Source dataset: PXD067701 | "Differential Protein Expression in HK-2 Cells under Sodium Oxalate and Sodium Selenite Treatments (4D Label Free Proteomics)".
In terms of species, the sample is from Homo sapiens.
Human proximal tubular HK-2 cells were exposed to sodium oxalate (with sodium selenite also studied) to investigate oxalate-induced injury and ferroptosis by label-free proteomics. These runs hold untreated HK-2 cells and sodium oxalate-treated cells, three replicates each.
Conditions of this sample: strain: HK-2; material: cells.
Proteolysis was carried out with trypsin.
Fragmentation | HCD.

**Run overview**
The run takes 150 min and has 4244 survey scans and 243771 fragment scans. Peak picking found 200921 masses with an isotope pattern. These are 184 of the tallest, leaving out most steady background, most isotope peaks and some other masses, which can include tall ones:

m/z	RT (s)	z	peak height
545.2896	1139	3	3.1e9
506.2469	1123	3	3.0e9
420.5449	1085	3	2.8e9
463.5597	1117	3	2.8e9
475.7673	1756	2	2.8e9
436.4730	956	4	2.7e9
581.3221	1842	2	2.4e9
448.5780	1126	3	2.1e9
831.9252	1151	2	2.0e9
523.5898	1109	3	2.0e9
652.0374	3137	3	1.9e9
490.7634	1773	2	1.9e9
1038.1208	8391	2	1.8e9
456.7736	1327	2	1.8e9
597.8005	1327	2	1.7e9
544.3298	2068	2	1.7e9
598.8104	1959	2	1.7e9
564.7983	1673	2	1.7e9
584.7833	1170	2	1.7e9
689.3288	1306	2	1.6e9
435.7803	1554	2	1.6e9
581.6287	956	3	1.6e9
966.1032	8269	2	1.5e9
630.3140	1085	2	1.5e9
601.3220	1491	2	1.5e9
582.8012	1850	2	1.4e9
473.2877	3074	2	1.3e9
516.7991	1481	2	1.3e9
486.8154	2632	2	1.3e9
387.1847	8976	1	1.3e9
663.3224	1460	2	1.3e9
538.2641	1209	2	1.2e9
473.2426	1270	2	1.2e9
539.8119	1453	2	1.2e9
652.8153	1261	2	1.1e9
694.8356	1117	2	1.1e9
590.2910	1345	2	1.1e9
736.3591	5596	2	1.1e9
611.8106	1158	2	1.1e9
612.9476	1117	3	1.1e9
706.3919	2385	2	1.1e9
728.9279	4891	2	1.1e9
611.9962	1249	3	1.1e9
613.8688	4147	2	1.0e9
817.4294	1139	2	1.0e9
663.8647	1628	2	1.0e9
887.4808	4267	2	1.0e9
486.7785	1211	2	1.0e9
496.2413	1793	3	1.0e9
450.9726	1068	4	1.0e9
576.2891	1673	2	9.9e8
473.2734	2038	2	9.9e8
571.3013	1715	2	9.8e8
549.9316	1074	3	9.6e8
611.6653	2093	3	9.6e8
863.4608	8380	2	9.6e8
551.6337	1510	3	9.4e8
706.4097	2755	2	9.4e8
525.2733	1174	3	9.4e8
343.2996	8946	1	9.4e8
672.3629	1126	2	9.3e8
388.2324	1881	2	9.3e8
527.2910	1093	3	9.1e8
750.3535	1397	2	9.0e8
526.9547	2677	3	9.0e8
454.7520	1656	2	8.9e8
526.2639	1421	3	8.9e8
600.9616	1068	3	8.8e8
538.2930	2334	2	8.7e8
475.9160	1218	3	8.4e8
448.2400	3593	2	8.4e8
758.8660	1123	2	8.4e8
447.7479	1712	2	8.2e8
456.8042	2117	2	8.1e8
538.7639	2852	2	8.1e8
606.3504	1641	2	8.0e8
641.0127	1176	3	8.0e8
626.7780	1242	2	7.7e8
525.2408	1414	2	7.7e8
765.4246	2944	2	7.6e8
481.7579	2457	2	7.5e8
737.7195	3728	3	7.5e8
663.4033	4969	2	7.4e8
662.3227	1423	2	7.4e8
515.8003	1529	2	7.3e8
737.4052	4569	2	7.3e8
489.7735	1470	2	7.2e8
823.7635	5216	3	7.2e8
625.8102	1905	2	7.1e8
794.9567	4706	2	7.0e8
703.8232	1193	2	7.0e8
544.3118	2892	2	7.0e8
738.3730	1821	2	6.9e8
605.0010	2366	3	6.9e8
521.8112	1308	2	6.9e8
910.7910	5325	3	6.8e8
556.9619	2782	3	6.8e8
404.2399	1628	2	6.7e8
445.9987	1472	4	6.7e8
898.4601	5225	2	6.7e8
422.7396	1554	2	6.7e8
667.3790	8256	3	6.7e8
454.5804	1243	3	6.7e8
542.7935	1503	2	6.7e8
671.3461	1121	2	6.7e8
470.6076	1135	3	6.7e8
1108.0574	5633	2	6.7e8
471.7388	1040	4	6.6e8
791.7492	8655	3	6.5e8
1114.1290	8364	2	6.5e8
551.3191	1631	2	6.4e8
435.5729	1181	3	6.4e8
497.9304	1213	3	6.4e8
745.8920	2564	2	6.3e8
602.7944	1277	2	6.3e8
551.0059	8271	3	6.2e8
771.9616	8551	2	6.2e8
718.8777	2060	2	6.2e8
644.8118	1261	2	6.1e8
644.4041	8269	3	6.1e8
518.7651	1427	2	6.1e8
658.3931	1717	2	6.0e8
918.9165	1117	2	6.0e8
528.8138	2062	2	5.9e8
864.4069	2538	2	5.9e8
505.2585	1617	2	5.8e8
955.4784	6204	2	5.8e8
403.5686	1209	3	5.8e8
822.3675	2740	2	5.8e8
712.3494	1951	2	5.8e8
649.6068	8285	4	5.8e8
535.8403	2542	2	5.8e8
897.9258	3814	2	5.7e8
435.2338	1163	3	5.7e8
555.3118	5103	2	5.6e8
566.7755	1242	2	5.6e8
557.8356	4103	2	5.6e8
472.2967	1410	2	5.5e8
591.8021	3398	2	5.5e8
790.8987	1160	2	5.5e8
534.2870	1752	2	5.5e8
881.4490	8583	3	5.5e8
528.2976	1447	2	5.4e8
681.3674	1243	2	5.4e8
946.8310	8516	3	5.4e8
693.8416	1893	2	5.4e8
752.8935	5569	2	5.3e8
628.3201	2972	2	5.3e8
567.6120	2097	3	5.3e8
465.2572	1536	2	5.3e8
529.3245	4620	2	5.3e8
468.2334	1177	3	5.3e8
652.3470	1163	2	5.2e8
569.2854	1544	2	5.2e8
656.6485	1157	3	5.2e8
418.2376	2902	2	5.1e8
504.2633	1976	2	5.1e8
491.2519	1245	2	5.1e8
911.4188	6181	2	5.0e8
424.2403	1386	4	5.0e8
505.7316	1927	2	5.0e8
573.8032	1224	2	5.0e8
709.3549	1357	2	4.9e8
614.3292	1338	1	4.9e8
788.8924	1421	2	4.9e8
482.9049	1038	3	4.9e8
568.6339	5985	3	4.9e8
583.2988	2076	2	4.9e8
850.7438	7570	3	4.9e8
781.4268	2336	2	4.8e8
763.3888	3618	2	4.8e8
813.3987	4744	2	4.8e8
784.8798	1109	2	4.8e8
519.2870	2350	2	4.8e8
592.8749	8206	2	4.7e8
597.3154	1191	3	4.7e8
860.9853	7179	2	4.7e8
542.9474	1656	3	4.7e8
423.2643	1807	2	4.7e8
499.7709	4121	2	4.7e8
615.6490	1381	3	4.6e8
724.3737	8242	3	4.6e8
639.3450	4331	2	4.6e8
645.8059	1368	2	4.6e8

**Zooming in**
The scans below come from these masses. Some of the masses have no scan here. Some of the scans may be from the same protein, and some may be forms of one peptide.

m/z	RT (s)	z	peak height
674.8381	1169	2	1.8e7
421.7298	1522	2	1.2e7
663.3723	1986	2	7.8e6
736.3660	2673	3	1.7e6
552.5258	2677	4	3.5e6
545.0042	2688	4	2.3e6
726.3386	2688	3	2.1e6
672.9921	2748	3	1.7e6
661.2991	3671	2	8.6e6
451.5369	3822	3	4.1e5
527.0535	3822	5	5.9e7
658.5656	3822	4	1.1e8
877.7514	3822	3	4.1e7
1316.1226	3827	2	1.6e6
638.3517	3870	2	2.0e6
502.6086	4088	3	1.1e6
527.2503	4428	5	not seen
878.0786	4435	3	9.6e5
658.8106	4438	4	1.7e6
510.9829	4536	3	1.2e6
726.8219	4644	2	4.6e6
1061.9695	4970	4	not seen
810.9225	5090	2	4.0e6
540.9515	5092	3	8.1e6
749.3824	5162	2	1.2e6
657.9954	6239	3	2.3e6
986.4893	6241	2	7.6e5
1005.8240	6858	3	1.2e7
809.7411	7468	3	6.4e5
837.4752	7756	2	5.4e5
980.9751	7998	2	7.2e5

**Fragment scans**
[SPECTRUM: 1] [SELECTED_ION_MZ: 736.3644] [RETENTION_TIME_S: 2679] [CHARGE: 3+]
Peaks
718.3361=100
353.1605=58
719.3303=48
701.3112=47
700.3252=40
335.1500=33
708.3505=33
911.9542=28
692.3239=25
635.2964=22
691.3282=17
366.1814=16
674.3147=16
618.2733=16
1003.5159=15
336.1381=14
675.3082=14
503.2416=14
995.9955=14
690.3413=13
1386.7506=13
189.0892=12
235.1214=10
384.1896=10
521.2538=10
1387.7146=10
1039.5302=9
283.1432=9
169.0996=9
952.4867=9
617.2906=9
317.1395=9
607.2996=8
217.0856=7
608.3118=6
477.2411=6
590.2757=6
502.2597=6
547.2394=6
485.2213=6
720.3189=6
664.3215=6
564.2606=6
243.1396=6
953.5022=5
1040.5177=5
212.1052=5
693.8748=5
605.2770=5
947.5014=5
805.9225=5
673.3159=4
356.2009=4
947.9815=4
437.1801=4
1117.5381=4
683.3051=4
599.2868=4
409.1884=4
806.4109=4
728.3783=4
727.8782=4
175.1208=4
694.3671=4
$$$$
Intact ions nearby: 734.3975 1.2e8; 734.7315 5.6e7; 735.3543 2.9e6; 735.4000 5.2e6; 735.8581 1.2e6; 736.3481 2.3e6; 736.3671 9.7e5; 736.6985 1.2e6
Putative peptide: SEPAPDSHPHLSPEALGYFR (prob. 0.90)
Source protein: Nucleolar protein 9 (NOP9, Q86U38)
Peaks accounted for: 175.1208 -> y1, 189.0892 -> a2, 217.0856 -> b2, 693.8748 -> y12++, 805.9225 -> y14++, 911.9542 -> y16++, 952.4867 -> y8, 995.9955 -> y18++, 1039.5302 -> y9, 1386.7506 -> y12

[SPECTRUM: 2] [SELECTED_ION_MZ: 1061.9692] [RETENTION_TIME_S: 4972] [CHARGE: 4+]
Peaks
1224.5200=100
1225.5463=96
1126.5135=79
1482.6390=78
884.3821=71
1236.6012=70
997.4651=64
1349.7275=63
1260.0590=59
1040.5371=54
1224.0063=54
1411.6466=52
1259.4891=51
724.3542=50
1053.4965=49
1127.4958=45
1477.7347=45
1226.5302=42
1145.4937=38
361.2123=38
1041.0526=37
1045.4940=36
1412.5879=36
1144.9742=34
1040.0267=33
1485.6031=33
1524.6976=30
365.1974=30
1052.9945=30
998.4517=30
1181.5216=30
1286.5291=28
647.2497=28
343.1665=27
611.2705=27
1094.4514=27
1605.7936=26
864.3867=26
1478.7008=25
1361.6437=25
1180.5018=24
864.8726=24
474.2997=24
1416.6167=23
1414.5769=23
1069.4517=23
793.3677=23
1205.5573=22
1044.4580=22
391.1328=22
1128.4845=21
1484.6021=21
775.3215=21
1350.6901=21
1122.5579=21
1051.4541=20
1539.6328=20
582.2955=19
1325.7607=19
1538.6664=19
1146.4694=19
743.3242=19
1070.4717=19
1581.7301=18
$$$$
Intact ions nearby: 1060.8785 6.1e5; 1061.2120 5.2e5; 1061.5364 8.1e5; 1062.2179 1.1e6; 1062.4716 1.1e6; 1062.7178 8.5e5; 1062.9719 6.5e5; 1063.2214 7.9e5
Putative peptide: NHIMDLC[Carbamidomethyl]IEC[Carbamidomethyl]QANQASATSEEC[Carbamidomethyl]TVAWGVC[Carbamidomethyl]NHAFHFH (prob. 0.90)
Source protein: E3 ubiquitin-protein ligase RBX1 (RBX1, P62877)
Peaks accounted for: 365.1974 -> b3, 391.1328 -> int EC[Carbamidomethyl]T, 611.2705 -> b5, 724.3542 -> b6, 743.3242 -> b12++, 864.3867 -> b14++, 884.3821 -> b7, 997.4651 -> b8, 1069.4517 -> y8, 1094.4514 -> y18++, 1126.5135 -> b9, 1128.4845 -> b20-H2O++, 1144.9742 -> y19++, 1180.5018 -> y20++, 1224.0063 -> y21++, 1225.5463 -> y10, 1286.5291 -> b10, 1411.6466 -> y11, 1414.5769 -> b11, 1482.6390 -> y12, 1485.6031 -> b12, 1581.7301 -> y13

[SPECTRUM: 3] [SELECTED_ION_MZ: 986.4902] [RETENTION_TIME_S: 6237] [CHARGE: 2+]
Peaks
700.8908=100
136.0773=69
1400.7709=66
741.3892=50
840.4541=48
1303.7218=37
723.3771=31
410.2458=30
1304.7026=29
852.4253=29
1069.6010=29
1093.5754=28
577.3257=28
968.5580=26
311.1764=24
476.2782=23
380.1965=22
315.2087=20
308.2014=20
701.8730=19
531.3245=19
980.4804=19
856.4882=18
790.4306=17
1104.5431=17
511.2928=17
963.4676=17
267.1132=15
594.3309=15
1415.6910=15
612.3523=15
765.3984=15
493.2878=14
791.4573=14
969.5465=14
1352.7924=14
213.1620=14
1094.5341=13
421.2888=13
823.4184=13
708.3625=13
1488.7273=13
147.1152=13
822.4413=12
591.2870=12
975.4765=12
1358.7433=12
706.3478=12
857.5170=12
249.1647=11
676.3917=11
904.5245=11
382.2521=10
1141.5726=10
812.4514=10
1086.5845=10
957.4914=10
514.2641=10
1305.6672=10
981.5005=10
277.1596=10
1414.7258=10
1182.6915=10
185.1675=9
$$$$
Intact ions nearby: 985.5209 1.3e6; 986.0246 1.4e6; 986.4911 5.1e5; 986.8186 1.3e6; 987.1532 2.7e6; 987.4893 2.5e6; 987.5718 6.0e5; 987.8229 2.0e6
Putative peptide: no reliable match

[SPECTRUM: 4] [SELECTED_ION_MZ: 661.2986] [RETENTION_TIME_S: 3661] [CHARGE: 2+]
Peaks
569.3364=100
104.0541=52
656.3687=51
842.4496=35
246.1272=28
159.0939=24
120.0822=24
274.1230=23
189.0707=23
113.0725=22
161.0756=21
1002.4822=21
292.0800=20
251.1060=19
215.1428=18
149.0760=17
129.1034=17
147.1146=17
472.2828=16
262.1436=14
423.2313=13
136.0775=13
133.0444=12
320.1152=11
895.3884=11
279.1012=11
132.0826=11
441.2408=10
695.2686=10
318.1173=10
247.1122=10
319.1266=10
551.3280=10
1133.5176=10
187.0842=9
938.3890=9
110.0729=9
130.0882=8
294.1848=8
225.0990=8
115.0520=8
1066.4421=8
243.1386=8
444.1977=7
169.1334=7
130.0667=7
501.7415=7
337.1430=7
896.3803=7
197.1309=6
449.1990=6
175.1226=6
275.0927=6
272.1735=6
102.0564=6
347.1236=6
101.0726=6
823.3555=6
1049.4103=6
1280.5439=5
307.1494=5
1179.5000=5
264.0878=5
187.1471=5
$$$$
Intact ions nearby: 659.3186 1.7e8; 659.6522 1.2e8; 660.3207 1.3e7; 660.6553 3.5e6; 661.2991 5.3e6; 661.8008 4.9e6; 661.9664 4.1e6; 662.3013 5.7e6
Putative peptide: GMMC[Carbamidomethyl]WSPPLDK (prob. 0.99)
Source protein: Glutaminase kidney isoform, mitochondrial (GLS, O94925)
Peaks accounted for: 104.0541 -> M immonium, 129.1034 -> y1-H2O, 130.0882 -> y1-NH3, 133.0444 -> C(cam) immonium, 147.1146 -> y1, 159.0939 -> W immonium, 161.0756 -> a2, 189.0707 -> b2, 246.1272 -> int WS-CO, 262.1436 -> y2, 264.0878 -> int MC[Carbamidomethyl]-CO, 274.1230 -> int WS, 292.0800 -> int MC[Carbamidomethyl], 319.1266 -> int C[Carbamidomethyl]W-CO, 320.1152 -> b3, 347.1236 -> int C[Carbamidomethyl]W, 423.2313 -> int PPLD, 472.2828 -> y4, 501.7415 -> y8++, 551.3280 -> y5-H2O, 569.3364 -> y5, 656.3687 -> y6, 842.4496 -> y7, 1002.4822 -> y8, 1133.5176 -> y9

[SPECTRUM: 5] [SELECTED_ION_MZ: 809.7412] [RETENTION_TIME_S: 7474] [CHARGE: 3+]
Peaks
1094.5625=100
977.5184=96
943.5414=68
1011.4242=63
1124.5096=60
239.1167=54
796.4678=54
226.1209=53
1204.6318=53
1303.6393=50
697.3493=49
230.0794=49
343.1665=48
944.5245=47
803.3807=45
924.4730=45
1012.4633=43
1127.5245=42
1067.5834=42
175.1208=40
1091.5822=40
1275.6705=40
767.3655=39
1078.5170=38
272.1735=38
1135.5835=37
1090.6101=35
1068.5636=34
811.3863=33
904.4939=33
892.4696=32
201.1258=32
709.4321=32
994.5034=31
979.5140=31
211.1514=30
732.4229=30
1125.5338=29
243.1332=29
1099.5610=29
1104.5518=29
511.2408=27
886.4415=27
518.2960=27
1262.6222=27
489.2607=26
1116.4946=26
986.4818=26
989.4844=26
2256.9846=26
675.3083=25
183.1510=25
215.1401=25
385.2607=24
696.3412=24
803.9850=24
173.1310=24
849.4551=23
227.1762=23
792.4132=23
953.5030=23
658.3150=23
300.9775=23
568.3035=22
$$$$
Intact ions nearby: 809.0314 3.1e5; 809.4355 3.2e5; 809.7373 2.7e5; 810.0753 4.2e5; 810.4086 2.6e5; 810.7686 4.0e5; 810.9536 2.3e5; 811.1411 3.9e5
Putative peptide: HEYAFSFELPQTPLATSFEGR (prob. 0.90)
Source protein: Arrestin domain-containing protein 3 (ARRDC3, Q96B67)
Peaks accounted for: 175.1208 -> y1, 239.1167 -> a2, 343.1665 -> y3-H2O, 489.2607 -> y9++, 675.3083 -> b11++, 696.3412 -> y6, 767.3655 -> y7, 977.5184 -> y9, 1011.4242 -> b8, 1124.5096 -> b9, 1303.6393 -> y12

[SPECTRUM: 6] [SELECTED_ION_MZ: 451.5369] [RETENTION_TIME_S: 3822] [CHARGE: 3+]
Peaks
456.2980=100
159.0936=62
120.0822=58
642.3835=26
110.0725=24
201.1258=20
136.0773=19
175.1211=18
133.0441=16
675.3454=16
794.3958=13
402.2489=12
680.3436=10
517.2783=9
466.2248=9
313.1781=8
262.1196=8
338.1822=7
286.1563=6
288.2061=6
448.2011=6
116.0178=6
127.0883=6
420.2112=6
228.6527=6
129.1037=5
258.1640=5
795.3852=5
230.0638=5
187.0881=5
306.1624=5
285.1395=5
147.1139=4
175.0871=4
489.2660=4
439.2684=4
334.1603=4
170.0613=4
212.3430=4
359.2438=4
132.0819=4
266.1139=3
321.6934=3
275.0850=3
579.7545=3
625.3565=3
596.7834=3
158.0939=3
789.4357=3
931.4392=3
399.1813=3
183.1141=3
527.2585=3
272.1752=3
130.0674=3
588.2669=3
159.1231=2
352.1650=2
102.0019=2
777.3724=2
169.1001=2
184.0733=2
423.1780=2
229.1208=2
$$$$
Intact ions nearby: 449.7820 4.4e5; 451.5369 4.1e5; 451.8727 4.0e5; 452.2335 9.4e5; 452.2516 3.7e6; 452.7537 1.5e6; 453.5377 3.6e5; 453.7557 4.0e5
Putative peptide: C[Carbamidomethyl]NFHNYDNLR (prob. 0.99)
Source protein: Glutaminase kidney isoform, mitochondrial (GLS, O94925)
Peaks accounted for: 110.0725 -> H immonium, 120.0822 -> F immonium, 133.0441 -> a1, 136.0773 -> Y immonium, 158.0939 -> y1-NH3, 175.1211 -> y1, 275.0850 -> b2, 288.2061 -> y2, 399.1813 -> int NFH, 402.2489 -> y3, 466.2248 -> y7++, 517.2783 -> y4, 588.2669 -> y9-NH3++, 596.7834 -> y9++, 680.3436 -> y5, 794.3958 -> y6, 931.4392 -> y7

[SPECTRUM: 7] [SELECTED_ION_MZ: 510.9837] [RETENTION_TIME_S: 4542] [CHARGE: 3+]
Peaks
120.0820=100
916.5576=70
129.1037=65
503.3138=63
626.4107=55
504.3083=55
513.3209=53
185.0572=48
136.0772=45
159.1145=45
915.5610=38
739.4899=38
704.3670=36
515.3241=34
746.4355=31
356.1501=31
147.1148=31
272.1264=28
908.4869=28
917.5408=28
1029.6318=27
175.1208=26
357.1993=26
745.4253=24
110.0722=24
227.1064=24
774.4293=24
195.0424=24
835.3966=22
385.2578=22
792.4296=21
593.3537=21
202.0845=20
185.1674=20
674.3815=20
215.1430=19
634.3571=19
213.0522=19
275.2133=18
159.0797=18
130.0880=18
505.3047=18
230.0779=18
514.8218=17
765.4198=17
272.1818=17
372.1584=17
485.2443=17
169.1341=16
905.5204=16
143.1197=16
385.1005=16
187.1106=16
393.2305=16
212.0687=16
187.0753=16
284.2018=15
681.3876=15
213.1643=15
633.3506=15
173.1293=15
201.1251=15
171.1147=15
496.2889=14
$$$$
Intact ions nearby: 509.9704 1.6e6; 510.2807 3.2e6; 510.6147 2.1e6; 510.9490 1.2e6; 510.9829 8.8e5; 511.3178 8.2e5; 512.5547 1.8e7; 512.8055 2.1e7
Putative peptide: GVHVLQSALLQLPR (prob. 0.99)
Source protein: Nucleolar protein 9 (NOP9, Q86U38)
Peaks accounted for: 110.0722 -> H immonium, 129.1037 -> a2, 175.1208 -> y1, 385.2578 -> y3, 393.2305 -> b4, 496.2889 -> y4-NH3, 504.3083 -> y9-H2O++, 505.3047 -> parent-NH3+++, 513.3209 -> y4, 626.4107 -> y5, 634.3571 -> b6, 704.3670 -> b7-NH3, 739.4899 -> y6, 774.4293 -> b8-H2O, 792.4296 -> b8, 905.5204 -> b9

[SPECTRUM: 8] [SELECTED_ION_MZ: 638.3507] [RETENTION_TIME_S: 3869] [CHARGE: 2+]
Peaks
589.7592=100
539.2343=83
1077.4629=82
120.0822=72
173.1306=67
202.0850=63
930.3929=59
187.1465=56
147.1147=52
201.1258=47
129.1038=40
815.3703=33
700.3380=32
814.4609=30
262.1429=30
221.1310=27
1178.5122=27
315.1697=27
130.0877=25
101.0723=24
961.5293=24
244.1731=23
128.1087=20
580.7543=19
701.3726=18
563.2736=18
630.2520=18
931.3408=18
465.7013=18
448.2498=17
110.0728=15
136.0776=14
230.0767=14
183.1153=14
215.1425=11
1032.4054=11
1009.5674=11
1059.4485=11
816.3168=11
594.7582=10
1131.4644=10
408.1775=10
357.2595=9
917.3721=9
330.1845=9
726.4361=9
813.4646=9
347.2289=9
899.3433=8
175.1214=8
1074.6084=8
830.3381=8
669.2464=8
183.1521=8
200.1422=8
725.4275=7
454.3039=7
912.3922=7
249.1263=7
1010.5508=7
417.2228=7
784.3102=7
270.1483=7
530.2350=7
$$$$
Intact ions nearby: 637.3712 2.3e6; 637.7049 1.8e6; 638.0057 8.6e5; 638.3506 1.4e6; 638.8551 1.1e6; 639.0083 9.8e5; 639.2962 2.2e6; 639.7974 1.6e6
Putative peptide: SNLFLSC[Carbamidomethyl]PIPK (prob. 0.99)
Source protein: Protein phosphatase methylesterase 1 (PPME1, Q9Y570)
Peaks accounted for: 120.0822 -> F immonium, 129.1038 -> y1-H2O, 130.0877 -> y1-NH3, 147.1147 -> y1, 202.0850 -> b2, 315.1697 -> b3, 454.3039 -> y4, 701.3726 -> y6, 814.4609 -> y7, 961.5293 -> y8, 1074.6084 -> y9

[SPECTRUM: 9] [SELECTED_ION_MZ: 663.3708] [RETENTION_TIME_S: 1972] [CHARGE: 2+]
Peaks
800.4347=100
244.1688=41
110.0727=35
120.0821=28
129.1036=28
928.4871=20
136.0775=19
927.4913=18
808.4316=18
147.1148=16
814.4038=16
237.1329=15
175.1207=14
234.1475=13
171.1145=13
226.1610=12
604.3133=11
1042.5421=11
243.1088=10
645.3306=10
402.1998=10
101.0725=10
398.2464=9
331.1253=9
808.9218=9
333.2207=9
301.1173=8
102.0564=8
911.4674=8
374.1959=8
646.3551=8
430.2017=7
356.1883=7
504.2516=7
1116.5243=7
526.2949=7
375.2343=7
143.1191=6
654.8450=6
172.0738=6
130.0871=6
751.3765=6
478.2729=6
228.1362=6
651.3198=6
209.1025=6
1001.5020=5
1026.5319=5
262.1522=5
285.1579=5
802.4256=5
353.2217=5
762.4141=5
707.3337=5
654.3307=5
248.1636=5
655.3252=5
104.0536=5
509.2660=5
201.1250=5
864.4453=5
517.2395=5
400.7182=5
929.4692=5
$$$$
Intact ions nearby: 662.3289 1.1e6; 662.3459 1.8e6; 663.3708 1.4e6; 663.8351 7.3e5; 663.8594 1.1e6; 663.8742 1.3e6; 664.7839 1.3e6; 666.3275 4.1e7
Putative peptide: VALDLRSHGETK (prob. 0.90)
Source protein: Protein phosphatase methylesterase 1 (PPME1, Q9Y570)
Peaks accounted for: 102.0564 -> E immonium, 110.0727 -> H immonium, 129.1036 -> y1-H2O, 130.0871 -> y1-NH3, 143.1191 -> a2, 147.1148 -> y1, 171.1145 -> b2, 248.1636 -> y2, 654.8450 -> parent-NH3++, 1042.5421 -> y9

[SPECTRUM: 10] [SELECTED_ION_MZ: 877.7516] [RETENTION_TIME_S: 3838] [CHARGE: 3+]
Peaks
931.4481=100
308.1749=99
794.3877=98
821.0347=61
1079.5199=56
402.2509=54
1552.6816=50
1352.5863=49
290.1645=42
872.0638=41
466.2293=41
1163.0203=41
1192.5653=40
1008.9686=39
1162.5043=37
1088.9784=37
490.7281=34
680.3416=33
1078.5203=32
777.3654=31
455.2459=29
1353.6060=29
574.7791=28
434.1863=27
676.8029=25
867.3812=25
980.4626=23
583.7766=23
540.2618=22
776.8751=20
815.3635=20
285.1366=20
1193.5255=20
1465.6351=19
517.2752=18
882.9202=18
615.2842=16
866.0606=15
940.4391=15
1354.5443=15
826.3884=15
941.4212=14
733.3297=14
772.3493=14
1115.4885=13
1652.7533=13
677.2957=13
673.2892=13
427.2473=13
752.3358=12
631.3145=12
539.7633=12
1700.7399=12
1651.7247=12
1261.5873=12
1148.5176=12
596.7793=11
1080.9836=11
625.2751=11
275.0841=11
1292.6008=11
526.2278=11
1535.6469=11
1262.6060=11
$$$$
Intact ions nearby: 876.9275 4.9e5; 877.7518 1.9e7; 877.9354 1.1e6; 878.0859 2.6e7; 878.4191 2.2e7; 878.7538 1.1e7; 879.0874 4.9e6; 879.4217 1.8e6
Compared with scan 6, the neutral mass is about 1278.64 Da heavier. Recurring here: that scan's y3, y4, y5, y6, y7, y7++ and y9++.
Putative peptide: GIHFC[Carbamidomethyl]HDLVSLC[Carbamidomethyl]NFHNYDNLR (prob. 0.99)
Source protein: Glutaminase kidney isoform, mitochondrial (GLS, O94925)
Peaks accounted for: 275.0841 -> int C[Carbamidomethyl]N, 285.1366 -> int HF, 290.1645 -> b3-H2O, 308.1749 -> b3, 402.2509 -> y3, 427.2473 -> a4, 434.1863 -> b7++, 455.2459 -> b4, 466.2293 -> y7++, 490.7281 -> b8++, 517.2752 -> y4, 539.7633 -> y8++, 540.2618 -> b9++, 574.7791 -> b10-H2O++, 583.7766 -> b10++, 596.7793 -> y9++, 615.2842 -> b5, 631.3145 -> b11-H2O++, 676.8029 -> y10++, 680.3416 -> y5, 733.3297 -> y11++, 752.3358 -> b6, 777.3654 -> b13++, 794.3877 -> y6, 826.3884 -> y13++, 872.0638 -> parent-NH3+++, 882.9202 -> y14++, 931.4481 -> y7, 940.4391 -> y15++, 980.4626 -> b8, 1008.9686 -> y16++, 1078.5203 -> y8, 1079.5199 -> b9, 1088.9784 -> y17++, 1115.4885 -> b18++, 1148.5176 -> b10-H2O, 1162.5043 -> y18++, 1192.5653 -> y9, 1352.5863 -> y10, 1465.6351 -> y11, 1535.6469 -> y12-NH3, 1552.6816 -> y12, 1700.7399 -> b14

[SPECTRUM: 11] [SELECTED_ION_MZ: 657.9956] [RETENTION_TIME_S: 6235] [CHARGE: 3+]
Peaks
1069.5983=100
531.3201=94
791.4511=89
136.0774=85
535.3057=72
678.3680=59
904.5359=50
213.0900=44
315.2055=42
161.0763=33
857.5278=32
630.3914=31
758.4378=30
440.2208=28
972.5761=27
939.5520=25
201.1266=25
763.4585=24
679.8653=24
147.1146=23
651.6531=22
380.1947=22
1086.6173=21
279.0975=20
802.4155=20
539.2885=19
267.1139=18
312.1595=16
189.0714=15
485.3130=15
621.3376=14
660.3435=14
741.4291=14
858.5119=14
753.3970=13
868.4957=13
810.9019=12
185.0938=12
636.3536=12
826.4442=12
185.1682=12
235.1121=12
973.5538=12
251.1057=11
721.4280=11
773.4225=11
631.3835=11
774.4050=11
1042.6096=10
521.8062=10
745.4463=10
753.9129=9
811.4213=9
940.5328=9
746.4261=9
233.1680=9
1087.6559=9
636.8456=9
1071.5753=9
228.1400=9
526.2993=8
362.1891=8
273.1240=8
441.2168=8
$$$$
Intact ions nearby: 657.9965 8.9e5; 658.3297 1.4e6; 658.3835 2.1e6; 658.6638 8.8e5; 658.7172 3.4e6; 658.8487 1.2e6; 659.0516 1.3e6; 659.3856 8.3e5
Putative peptide: GMYDFSGQFAFHVGLPAK (prob. 0.99)
Source protein: Glutaminase kidney isoform, mitochondrial (GLS, O94925) (or a close relative)
Peaks accounted for: 136.0774 -> Y immonium, 147.1146 -> y1, 161.0763 -> a2, 189.0714 -> b2, 201.1266 -> y2-NH3, 273.1240 -> int SGQ, 315.2055 -> y3, 485.3130 -> y5, 535.3057 -> y10-NH3++, 636.3536 -> y12++, 679.8653 -> y13++, 721.4280 -> y7, 753.3970 -> y14++, 802.4155 -> y15-NH3++, 810.9019 -> y15++, 868.4957 -> y8, 939.5520 -> y9, 1069.5983 -> y10-NH3, 1086.6173 -> y10

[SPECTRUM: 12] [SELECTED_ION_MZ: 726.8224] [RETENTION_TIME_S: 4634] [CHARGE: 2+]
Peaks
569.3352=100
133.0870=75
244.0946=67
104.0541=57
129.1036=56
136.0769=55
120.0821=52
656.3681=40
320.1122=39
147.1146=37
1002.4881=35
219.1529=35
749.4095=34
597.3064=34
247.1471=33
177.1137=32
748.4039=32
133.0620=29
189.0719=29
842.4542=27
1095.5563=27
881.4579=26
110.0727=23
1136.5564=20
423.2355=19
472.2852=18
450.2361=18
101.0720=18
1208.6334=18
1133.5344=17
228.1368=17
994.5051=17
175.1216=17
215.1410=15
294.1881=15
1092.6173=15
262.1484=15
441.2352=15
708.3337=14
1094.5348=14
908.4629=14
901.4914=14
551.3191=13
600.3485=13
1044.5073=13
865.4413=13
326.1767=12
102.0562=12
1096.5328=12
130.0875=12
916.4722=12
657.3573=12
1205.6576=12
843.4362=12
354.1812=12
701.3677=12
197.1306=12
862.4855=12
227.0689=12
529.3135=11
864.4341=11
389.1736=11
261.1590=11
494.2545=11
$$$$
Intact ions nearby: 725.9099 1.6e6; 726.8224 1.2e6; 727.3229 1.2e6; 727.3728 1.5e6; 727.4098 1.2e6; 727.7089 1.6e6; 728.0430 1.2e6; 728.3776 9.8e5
Against scan 4, this peptide measures about 131.05 Da heavier. The peaks in common include that scan's y1, y2, y4, y5, y6, y7, y8 and y9. Shifted by that mass: that scan's b2 to 320.1122 (b3 here).
Putative peptide: MGMMC[Carbamidomethyl]WSPPLDK (prob. 0.99)
Source protein: Glutaminase kidney isoform, mitochondrial (GLS, O94925)
Peaks accounted for: 104.0541 -> M immonium, 129.1036 -> y1-H2O, 130.0875 -> y1-NH3, 147.1146 -> y1, 189.0719 -> b2, 262.1484 -> y2, 320.1122 -> b3, 326.1767 -> int PLD, 472.2852 -> y4, 551.3191 -> y5-H2O, 569.3352 -> y5, 656.3681 -> y6, 842.4542 -> y7, 1002.4881 -> y8, 1133.5344 -> y9

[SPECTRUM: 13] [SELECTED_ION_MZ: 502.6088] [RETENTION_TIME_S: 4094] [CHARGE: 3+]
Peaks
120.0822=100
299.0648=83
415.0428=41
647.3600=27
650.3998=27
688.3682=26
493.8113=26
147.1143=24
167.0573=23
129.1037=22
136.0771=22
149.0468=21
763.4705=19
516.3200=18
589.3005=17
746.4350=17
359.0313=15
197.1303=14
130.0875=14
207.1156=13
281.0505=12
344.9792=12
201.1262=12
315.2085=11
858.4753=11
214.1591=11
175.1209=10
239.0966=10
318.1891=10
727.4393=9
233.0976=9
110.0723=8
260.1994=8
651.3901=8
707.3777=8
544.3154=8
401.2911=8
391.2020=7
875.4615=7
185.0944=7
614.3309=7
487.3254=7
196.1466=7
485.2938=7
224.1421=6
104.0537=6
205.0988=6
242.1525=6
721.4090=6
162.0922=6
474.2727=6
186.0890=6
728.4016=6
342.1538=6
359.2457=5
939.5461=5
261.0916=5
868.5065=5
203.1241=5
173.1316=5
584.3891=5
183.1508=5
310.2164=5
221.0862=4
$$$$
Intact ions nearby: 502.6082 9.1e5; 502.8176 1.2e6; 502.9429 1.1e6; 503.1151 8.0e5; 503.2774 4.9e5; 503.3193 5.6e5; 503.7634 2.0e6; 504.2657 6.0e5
Against scan 11, the neutral mass is about 466.16 Da lighter. Recurring here: scan 11's y1, y3, y8 and y9.
Putative peptide: FSGQFAFHVGLPAK (prob. 0.55)
Source protein: Glutaminase kidney isoform, mitochondrial (GLS, O94925) (or a close relative), if the peptide is right
Peaks accounted for: 110.0723 -> H immonium, 120.0822 -> F immonium, 129.1037 -> y1-H2O, 130.0875 -> y1-NH3, 147.1143 -> y1, 201.1262 -> y2-NH3, 207.1156 -> a2, 315.2085 -> y3, 868.5065 -> y8, 939.5461 -> y9

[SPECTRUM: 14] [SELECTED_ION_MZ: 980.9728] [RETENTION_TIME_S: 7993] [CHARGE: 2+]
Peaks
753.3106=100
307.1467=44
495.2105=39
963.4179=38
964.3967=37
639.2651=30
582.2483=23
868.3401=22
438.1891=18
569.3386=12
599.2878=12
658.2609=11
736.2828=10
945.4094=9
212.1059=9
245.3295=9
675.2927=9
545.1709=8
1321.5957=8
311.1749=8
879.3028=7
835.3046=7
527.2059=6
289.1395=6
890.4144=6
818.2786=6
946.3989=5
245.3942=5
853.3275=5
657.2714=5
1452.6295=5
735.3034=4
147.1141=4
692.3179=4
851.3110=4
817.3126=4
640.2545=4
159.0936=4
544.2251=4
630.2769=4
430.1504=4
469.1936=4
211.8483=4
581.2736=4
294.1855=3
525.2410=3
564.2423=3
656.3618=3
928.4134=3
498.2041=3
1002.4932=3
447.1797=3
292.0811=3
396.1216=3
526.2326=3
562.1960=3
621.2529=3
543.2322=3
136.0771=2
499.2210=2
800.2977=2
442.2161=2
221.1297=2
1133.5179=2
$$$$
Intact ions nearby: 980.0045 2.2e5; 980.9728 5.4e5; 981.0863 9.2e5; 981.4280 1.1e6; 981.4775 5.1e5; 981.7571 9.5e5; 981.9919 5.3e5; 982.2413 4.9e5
Compared with scan 12, the neutral mass is about 508.30 Da heavier. The peaks in common include scan 12's y1, y5, y6, y8 and y9.
Putative peptide: VVPNVMGMMC[Carbamidomethyl]WSPPLDK (prob. 0.55)
Source protein: Glutaminase kidney isoform, mitochondrial (GLS, O94925), if the peptide is right
Peaks accounted for: 147.1141 -> y1, 159.0936 -> W immonium, 569.3386 -> y5, 656.3618 -> y6, 1002.4932 -> y8, 1133.5179 -> y9, 1321.5957 -> y11, 1452.6295 -> y12

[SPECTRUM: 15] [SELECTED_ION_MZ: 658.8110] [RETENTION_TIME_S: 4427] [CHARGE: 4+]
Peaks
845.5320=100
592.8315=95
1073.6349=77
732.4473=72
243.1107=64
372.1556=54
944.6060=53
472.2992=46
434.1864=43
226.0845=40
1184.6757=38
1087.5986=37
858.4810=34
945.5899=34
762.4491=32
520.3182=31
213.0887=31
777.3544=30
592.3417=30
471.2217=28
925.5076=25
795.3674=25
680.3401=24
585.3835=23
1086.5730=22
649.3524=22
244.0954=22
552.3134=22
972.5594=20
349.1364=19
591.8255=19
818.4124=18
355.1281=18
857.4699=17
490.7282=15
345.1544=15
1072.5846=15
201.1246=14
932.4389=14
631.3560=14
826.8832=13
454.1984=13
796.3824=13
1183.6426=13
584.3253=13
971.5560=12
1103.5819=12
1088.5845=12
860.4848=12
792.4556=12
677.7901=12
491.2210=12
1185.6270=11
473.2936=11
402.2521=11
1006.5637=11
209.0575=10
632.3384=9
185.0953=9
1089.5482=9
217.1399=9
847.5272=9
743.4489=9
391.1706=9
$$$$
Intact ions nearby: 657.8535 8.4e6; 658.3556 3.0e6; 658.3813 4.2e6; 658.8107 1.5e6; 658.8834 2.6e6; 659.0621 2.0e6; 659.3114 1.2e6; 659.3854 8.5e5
Relative to scan 10, this peptide measures about 0.98 Da heavier. The peaks in common include that scan's b7++, b8++, b13++, y3 and y5. Moved by the same mass, divided by the ion's charge: scan 10's y6 to 795.3674, y7 to 932.4389, y13++ to 826.8832.
Putative peptide: GIHFC[Carbamidomethyl]HDLVSLC[Carbamidomethyl]NFHN[Deamidated]YDNLR (prob. 0.90)
Source protein: Glutaminase kidney isoform, mitochondrial (GLS, O94925)
Peaks accounted for: 402.2521 -> y3, 434.1864 -> b7++, 490.7282 -> b8++, 680.3401 -> y5, 777.3544 -> b13++, 795.3674 -> y6, 826.8832 -> y13++, 932.4389 -> y7

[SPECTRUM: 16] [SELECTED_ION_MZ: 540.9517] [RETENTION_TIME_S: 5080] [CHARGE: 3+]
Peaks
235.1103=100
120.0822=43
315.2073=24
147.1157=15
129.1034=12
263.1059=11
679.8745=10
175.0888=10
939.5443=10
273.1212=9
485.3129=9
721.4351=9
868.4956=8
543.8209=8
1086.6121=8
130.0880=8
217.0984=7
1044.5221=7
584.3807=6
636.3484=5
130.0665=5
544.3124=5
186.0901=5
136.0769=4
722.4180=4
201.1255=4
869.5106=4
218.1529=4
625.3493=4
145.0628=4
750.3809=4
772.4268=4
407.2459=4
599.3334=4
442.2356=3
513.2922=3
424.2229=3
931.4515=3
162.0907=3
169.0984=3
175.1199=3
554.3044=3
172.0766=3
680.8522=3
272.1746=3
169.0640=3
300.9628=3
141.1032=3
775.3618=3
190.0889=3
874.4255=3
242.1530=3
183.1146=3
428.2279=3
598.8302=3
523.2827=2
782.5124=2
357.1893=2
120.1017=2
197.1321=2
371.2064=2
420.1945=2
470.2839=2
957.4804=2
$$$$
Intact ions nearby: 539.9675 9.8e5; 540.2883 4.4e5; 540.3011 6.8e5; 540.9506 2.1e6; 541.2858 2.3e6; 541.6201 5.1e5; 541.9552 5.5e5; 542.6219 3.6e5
Relative to scan 11, this peptide measures about 351.13 Da lighter. The peaks in common include that scan's y3, y5, y7, y8, y9, y10, y12++ and y13++.
Putative peptide: DFSGQFAFHVGLPAK (prob. 0.99)
Source protein: Glutaminase kidney isoform, mitochondrial (GLS, O94925) (or a close relative)
Peaks accounted for: 120.0822 -> F immonium, 129.1034 -> y1-H2O, 130.0880 -> y1-NH3, 141.1032 -> int PA-CO, 145.0628 -> int SG, 147.1157 -> y1, 169.0984 -> int PA, 186.0901 -> int GQ, 201.1255 -> y2-NH3, 218.1529 -> y2, 235.1103 -> a2, 263.1059 -> b2, 273.1212 -> int SGQ, 315.2073 -> y3, 407.2459 -> int HVGL, 420.1945 -> int FSGQ, 470.2839 -> y9++, 485.3129 -> y5, 543.8209 -> y10++, 584.3807 -> y6, 599.3334 -> y11-NH3++, 636.3484 -> y12++, 679.8745 -> y13++, 721.4351 -> y7, 868.4956 -> y8, 939.5443 -> y9, 1086.6121 -> y10

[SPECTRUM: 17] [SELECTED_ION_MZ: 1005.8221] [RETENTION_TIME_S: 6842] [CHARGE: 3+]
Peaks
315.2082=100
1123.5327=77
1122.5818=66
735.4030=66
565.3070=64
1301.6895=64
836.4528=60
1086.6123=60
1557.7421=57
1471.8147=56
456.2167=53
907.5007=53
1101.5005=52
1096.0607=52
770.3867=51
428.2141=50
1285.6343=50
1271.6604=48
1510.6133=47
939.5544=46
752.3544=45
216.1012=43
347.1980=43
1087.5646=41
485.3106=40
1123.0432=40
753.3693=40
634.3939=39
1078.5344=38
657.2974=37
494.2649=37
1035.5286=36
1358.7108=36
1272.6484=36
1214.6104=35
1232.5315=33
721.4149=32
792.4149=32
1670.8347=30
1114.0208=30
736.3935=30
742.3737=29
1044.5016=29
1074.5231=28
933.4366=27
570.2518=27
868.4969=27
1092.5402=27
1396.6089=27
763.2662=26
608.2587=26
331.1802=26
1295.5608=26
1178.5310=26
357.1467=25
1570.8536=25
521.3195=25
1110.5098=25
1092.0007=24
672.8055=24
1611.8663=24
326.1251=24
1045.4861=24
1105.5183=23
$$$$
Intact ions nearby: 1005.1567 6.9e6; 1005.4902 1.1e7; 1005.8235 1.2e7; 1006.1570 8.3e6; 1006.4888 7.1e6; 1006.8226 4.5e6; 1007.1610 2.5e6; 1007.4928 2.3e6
Compared with scan 11, the neutral mass is about 1043.48 Da heavier. Recurring here: scan 11's y3, y5, y8, y9 and y10. Shifted by that mass: that scan's b2 to 1232.5315 (b11 here).
Putative peptide: NTLSLMHSC[Carbamidomethyl]GMYDFSGQFAFHVGLPAK (prob. 0.90)
Source protein: Glutaminase kidney isoform, mitochondrial (GLS, O94925) (or a close relative)
Peaks accounted for: 216.1012 -> b2, 315.2082 -> y3, 485.3106 -> y5, 608.2587 -> b11-NH3++, 868.4969 -> y8, 939.5544 -> y9, 1086.6123 -> y10, 1101.5005 -> b10, 1178.5310 -> y21++, 1232.5315 -> b11, 1358.7108 -> y13, 1510.6133 -> b13

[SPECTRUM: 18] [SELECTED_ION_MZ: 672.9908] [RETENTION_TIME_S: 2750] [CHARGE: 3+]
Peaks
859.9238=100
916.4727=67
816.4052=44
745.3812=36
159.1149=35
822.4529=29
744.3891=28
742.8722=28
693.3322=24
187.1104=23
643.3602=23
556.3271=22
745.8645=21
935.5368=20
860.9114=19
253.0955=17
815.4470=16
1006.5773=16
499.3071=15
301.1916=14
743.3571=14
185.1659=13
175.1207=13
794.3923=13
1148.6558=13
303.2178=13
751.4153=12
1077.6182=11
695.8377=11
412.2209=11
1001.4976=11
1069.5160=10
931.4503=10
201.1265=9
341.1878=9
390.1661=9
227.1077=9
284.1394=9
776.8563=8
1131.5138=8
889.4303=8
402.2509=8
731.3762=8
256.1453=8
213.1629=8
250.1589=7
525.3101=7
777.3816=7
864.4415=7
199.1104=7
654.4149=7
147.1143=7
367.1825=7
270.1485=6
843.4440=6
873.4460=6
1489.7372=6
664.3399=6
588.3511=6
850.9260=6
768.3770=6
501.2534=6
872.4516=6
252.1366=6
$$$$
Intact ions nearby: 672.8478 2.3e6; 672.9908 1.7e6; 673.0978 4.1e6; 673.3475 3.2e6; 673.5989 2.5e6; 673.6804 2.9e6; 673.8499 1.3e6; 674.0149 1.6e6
Against scan 10, this peptide measures about 614.28 Da lighter. Recurring here: that scan's y3, y6 and y7.
Putative peptide: HDLVSLC[Carbamidomethyl]NFHNYDNLR (prob. 0.75)
Source protein: Glutaminase kidney isoform, mitochondrial (GLS, O94925), if the peptide is right
Peaks accounted for: 175.1207 -> y1, 253.0955 -> b2, 402.2509 -> y3, 776.8563 -> y12++, 794.3923 -> y6, 931.4503 -> y7

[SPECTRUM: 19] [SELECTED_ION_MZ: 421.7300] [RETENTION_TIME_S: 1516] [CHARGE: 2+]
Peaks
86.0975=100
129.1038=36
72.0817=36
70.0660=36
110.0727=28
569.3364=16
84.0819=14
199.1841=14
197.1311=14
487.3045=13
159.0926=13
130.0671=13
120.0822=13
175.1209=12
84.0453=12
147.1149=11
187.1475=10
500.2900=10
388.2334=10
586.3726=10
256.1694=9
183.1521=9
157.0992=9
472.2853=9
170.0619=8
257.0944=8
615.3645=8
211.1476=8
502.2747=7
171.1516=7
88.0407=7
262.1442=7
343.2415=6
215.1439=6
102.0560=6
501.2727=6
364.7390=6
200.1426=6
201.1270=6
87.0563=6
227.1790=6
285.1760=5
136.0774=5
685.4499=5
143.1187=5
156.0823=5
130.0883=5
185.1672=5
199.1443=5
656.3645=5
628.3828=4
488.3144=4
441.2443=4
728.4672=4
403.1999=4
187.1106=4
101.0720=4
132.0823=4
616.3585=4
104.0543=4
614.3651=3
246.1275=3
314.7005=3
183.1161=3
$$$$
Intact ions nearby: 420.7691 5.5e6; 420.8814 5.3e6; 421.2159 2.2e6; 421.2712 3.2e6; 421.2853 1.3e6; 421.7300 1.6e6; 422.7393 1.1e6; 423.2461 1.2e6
Relative to scan 4, this peptide measures about 479.14 Da lighter. Shared peaks include that scan's y1, y2, y4, y5 and y6.
Putative peptide: WSPPLDK (prob. 0.85)
Source protein: Glutaminase kidney isoform, mitochondrial (GLS, O94925)
Peaks accounted for: 70.0660 -> P immonium, 84.0819 -> K-NH3 immonium, 86.0975 -> L/I immonium, 88.0407 -> D immonium, 129.1038 -> y1-H2O, 130.0883 -> y1-NH3, 147.1149 -> y1, 159.0926 -> W immonium, 246.1275 -> a2, 262.1442 -> y2, 285.1760 -> y5++, 472.2853 -> y4, 569.3364 -> y5, 656.3645 -> y6

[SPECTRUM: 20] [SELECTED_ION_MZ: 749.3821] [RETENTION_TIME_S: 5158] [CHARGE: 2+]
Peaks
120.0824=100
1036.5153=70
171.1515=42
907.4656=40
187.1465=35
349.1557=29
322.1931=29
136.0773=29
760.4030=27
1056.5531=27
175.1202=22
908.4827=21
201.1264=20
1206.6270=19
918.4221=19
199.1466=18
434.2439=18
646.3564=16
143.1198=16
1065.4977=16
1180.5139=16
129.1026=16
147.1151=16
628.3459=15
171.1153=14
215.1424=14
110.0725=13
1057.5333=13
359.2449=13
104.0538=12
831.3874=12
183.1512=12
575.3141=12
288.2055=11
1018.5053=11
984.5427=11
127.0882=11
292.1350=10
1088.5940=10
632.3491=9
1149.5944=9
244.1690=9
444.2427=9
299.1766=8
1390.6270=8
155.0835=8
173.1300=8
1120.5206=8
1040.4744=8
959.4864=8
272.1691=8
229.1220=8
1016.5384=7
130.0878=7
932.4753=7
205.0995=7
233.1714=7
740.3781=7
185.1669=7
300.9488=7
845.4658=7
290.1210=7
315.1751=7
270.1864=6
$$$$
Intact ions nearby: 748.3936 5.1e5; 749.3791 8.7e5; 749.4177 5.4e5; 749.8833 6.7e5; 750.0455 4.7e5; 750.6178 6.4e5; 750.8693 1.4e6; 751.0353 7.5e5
Putative peptide: SGFGIEFNATDALR (prob. 0.99)
Source protein: TIP41-like protein (TIPRL, O75663)
Peaks accounted for: 120.0824 -> F immonium, 175.1202 -> y1, 288.2055 -> y2, 292.1350 -> b3, 349.1557 -> b4, 359.2449 -> y3, 575.3141 -> y5, 628.3459 -> y6-H2O, 646.3564 -> y6, 740.3781 -> parent-H2O++, 760.4030 -> y7, 907.4656 -> y8, 1018.5053 -> y9-H2O, 1036.5153 -> y9, 1149.5944 -> y10, 1206.6270 -> y11

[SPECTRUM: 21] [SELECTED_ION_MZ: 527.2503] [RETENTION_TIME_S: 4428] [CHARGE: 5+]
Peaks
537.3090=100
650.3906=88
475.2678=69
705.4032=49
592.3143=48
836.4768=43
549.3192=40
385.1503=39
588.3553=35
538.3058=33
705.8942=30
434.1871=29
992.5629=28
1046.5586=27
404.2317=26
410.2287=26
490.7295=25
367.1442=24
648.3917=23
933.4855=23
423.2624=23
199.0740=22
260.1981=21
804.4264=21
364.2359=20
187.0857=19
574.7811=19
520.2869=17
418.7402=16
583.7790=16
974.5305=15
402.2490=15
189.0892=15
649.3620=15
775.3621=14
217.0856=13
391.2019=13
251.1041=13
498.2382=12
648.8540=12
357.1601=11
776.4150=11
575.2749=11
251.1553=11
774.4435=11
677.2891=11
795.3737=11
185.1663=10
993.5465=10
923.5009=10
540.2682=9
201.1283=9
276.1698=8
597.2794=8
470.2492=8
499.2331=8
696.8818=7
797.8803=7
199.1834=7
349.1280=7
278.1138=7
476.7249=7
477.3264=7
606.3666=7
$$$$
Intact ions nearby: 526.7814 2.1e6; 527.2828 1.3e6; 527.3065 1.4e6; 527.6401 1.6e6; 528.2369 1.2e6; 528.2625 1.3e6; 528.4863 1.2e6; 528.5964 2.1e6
The same neutral mass as scan 15, at another charge and at about the same time. Shared peaks include scan 15's b7++, b8++, y3 and y6.
Putative peptide: GIHFC[Carbamidomethyl]HDLVSLC[Carbamidomethyl]NFHN[Deamidated]YDNLR (prob. 0.75); or GIHFC[Carbamidomethyl]HDLVSLC[Carbamidomethyl]N[Deamidated]FHNYDNLR (prob. 0.05)
The doubt is over which residue is modified.
Source protein: Glutaminase kidney isoform, mitochondrial (GLS, O94925), if the peptide is right
Peaks accounted for, taking the likeliest candidate: 402.2490 -> y3, 434.1871 -> b7++, 490.7295 -> b8++, 540.2682 -> b9++, 574.7811 -> b10-H2O++, 583.7790 -> b10++, 597.2794 -> y9++, 677.2891 -> y10++, 795.3737 -> y6

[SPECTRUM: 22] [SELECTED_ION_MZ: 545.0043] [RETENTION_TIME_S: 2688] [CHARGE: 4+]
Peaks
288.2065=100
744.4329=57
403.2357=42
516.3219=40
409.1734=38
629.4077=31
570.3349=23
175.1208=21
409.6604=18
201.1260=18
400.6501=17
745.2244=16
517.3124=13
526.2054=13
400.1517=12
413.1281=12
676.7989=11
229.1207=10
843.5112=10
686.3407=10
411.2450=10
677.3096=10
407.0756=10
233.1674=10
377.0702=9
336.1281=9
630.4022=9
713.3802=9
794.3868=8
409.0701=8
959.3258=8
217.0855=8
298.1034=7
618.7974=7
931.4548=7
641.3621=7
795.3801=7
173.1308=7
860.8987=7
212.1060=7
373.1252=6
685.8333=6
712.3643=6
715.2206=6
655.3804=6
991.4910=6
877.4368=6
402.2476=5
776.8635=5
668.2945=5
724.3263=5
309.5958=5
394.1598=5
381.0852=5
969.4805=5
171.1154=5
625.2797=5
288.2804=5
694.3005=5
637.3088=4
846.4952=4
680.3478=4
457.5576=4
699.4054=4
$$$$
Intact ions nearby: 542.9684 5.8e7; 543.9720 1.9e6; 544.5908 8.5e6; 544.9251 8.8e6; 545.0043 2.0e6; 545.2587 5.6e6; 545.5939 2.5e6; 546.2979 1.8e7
Compared with scan 10, this peptide measures about 454.24 Da lighter. The peaks in common include scan 10's y3, y5, y6, y7 and y10++. Shifted by that mass: that scan's b8 to 526.2054 (b4 here), b9 to 625.2797 (b5 here).
Putative peptide: C[Carbamidomethyl]HDLVSLC[Carbamidomethyl]NFHNYDNLR (prob. 0.99)
Source protein: Glutaminase kidney isoform, mitochondrial (GLS, O94925)
Peaks accounted for: 175.1208 -> y1, 288.2065 -> y2, 298.1034 -> b2, 402.2476 -> y3, 413.1281 -> b3, 526.2054 -> b4, 625.2797 -> b5, 668.2945 -> b16+++, 676.7989 -> y10++, 680.3478 -> y5, 694.3005 -> b6-H2O, 724.3263 -> y11-H2O++, 776.8635 -> y12++, 794.3868 -> y6, 931.4548 -> y7

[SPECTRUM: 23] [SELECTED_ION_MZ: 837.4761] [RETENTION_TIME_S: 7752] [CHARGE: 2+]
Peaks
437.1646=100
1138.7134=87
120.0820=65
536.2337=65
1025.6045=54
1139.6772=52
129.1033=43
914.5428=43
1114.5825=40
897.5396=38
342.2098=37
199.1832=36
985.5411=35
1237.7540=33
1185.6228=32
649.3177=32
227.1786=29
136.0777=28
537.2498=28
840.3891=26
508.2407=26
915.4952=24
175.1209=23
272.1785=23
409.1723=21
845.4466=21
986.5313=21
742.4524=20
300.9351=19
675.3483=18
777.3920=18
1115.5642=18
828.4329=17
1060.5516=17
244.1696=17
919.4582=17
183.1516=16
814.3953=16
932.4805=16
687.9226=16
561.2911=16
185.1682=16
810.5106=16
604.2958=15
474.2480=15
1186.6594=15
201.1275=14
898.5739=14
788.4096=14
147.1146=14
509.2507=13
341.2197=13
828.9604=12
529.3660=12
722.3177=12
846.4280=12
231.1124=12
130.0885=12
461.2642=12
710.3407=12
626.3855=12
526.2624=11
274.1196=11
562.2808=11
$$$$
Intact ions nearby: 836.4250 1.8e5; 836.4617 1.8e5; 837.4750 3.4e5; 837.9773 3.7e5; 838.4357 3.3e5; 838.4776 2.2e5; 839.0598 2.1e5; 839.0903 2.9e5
Putative peptide: C[Pyro-carbamidomethyl]GVHVLQSALLQLPR (prob. 0.70)
Source protein: Nucleolar protein 9 (NOP9, Q86U38), if the peptide is right
Peaks accounted for: 175.1209 -> y1, 272.1785 -> y2, 341.2197 -> int VLQ, 437.1646 -> b4, 508.2407 -> a5, 536.2337 -> b5, 649.3177 -> b6, 687.9226 -> y12++, 777.3920 -> b7, 810.5106 -> y7, 828.9604 -> parent-NH3++, 897.5396 -> y8, 1025.6045 -> y9, 1138.7134 -> y10, 1237.7540 -> y11

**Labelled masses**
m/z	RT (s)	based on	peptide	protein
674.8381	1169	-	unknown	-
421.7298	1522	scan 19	WSPPLDK	GLS
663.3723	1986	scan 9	VALDLRSHGETK	PPME1
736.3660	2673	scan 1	SEPAPDSHPHLSPEALGYFR	NOP9
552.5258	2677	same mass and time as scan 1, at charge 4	SEPAPDSHPHLSPEALGYFR	NOP9
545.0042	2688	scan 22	C[Carbamidomethyl]HDLVSLC[Carbamidomethyl]NFHNYDNLR	GLS
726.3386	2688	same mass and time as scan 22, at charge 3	C[Carbamidomethyl]HDLVSLC[Carbamidomethyl]NFHNYDNLR	GLS
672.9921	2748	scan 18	HDLVSLC[Carbamidomethyl]NFHNYDNLR (uncertain)	GLS, if the peptide is right
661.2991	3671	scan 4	GMMC[Carbamidomethyl]WSPPLDK	GLS
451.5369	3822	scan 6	C[Carbamidomethyl]NFHNYDNLR	GLS
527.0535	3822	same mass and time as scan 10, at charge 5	GIHFC[Carbamidomethyl]HDLVSLC[Carbamidomethyl]NFHNYDNLR	GLS
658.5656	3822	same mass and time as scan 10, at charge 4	GIHFC[Carbamidomethyl]HDLVSLC[Carbamidomethyl]NFHNYDNLR	GLS
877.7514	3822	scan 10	GIHFC[Carbamidomethyl]HDLVSLC[Carbamidomethyl]NFHNYDNLR	GLS
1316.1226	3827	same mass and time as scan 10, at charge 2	GIHFC[Carbamidomethyl]HDLVSLC[Carbamidomethyl]NFHNYDNLR	GLS
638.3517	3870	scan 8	SNLFLSC[Carbamidomethyl]PIPK	PPME1
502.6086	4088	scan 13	FSGQFAFHVGLPAK (uncertain)	GLS (or a close relative), if the peptide is right
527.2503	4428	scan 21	GIHFC[Carbamidomethyl]HDLVSLC[Carbamidomethyl]NFHN[Deamidated]YDNLR (uncertain)	GLS, if the peptide is right
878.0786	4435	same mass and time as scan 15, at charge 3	GIHFC[Carbamidomethyl]HDLVSLC[Carbamidomethyl]NFHN[Deamidated]YDNLR	GLS
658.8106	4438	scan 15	GIHFC[Carbamidomethyl]HDLVSLC[Carbamidomethyl]NFHN[Deamidated]YDNLR	GLS
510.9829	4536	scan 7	GVHVLQSALLQLPR	NOP9
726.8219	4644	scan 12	MGMMC[Carbamidomethyl]WSPPLDK	GLS
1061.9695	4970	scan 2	NHIMDLC[Carbamidomethyl]IEC[Carbamidomethyl]QANQASATSEEC[Carbamidomethyl]TVAWGVC[Carbamidomethyl]NHAFHFH	RBX1
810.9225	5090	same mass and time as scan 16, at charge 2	DFSGQFAFHVGLPAK	GLS (or a close relative)
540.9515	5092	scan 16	DFSGQFAFHVGLPAK	GLS (or a close relative)
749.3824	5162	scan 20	SGFGIEFNATDALR	TIPRL
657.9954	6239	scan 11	GMYDFSGQFAFHVGLPAK	GLS (or a close relative)
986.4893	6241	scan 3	unknown	-
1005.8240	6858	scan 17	NTLSLMHSC[Carbamidomethyl]GMYDFSGQFAFHVGLPAK	GLS (or a close relative)
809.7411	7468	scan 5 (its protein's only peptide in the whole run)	HEYAFSFELPQTPLATSFEGR	ARRDC3 (rests on one peptide)
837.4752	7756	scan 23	C[Pyro-carbamidomethyl]GVHVLQSALLQLPR (uncertain)	NOP9, if the peptide is right
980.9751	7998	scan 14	VVPNVMGMMC[Carbamidomethyl]WSPPLDK (uncertain)	GLS, if the peptide is right

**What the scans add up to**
- Scans 1 and 7: 2 peptides of Nucleolar protein 9 (NOP9, Q86U38). These scans cover residues 47-66 and 142-155 of its 636 residues. Scan 23 may belong here too.
- Scans 4, 6, 10, 11, 12, 15, 16, 17, 19 and 22: 9 peptides of Glutaminase kidney isoform, mitochondrial (GLS, O94925). These scans cover residues 455-481, 496-507 and 514-534 of its 669 residues. 3 of the peptides could also come from a close relative. Scans 13, 14, 18 and 21 may belong here too.
- Scans 8 and 9: 2 peptides of Protein phosphatase methylesterase 1 (PPME1, Q9Y570). These scans cover residues 108-119 and 306-316 of its 386 residues.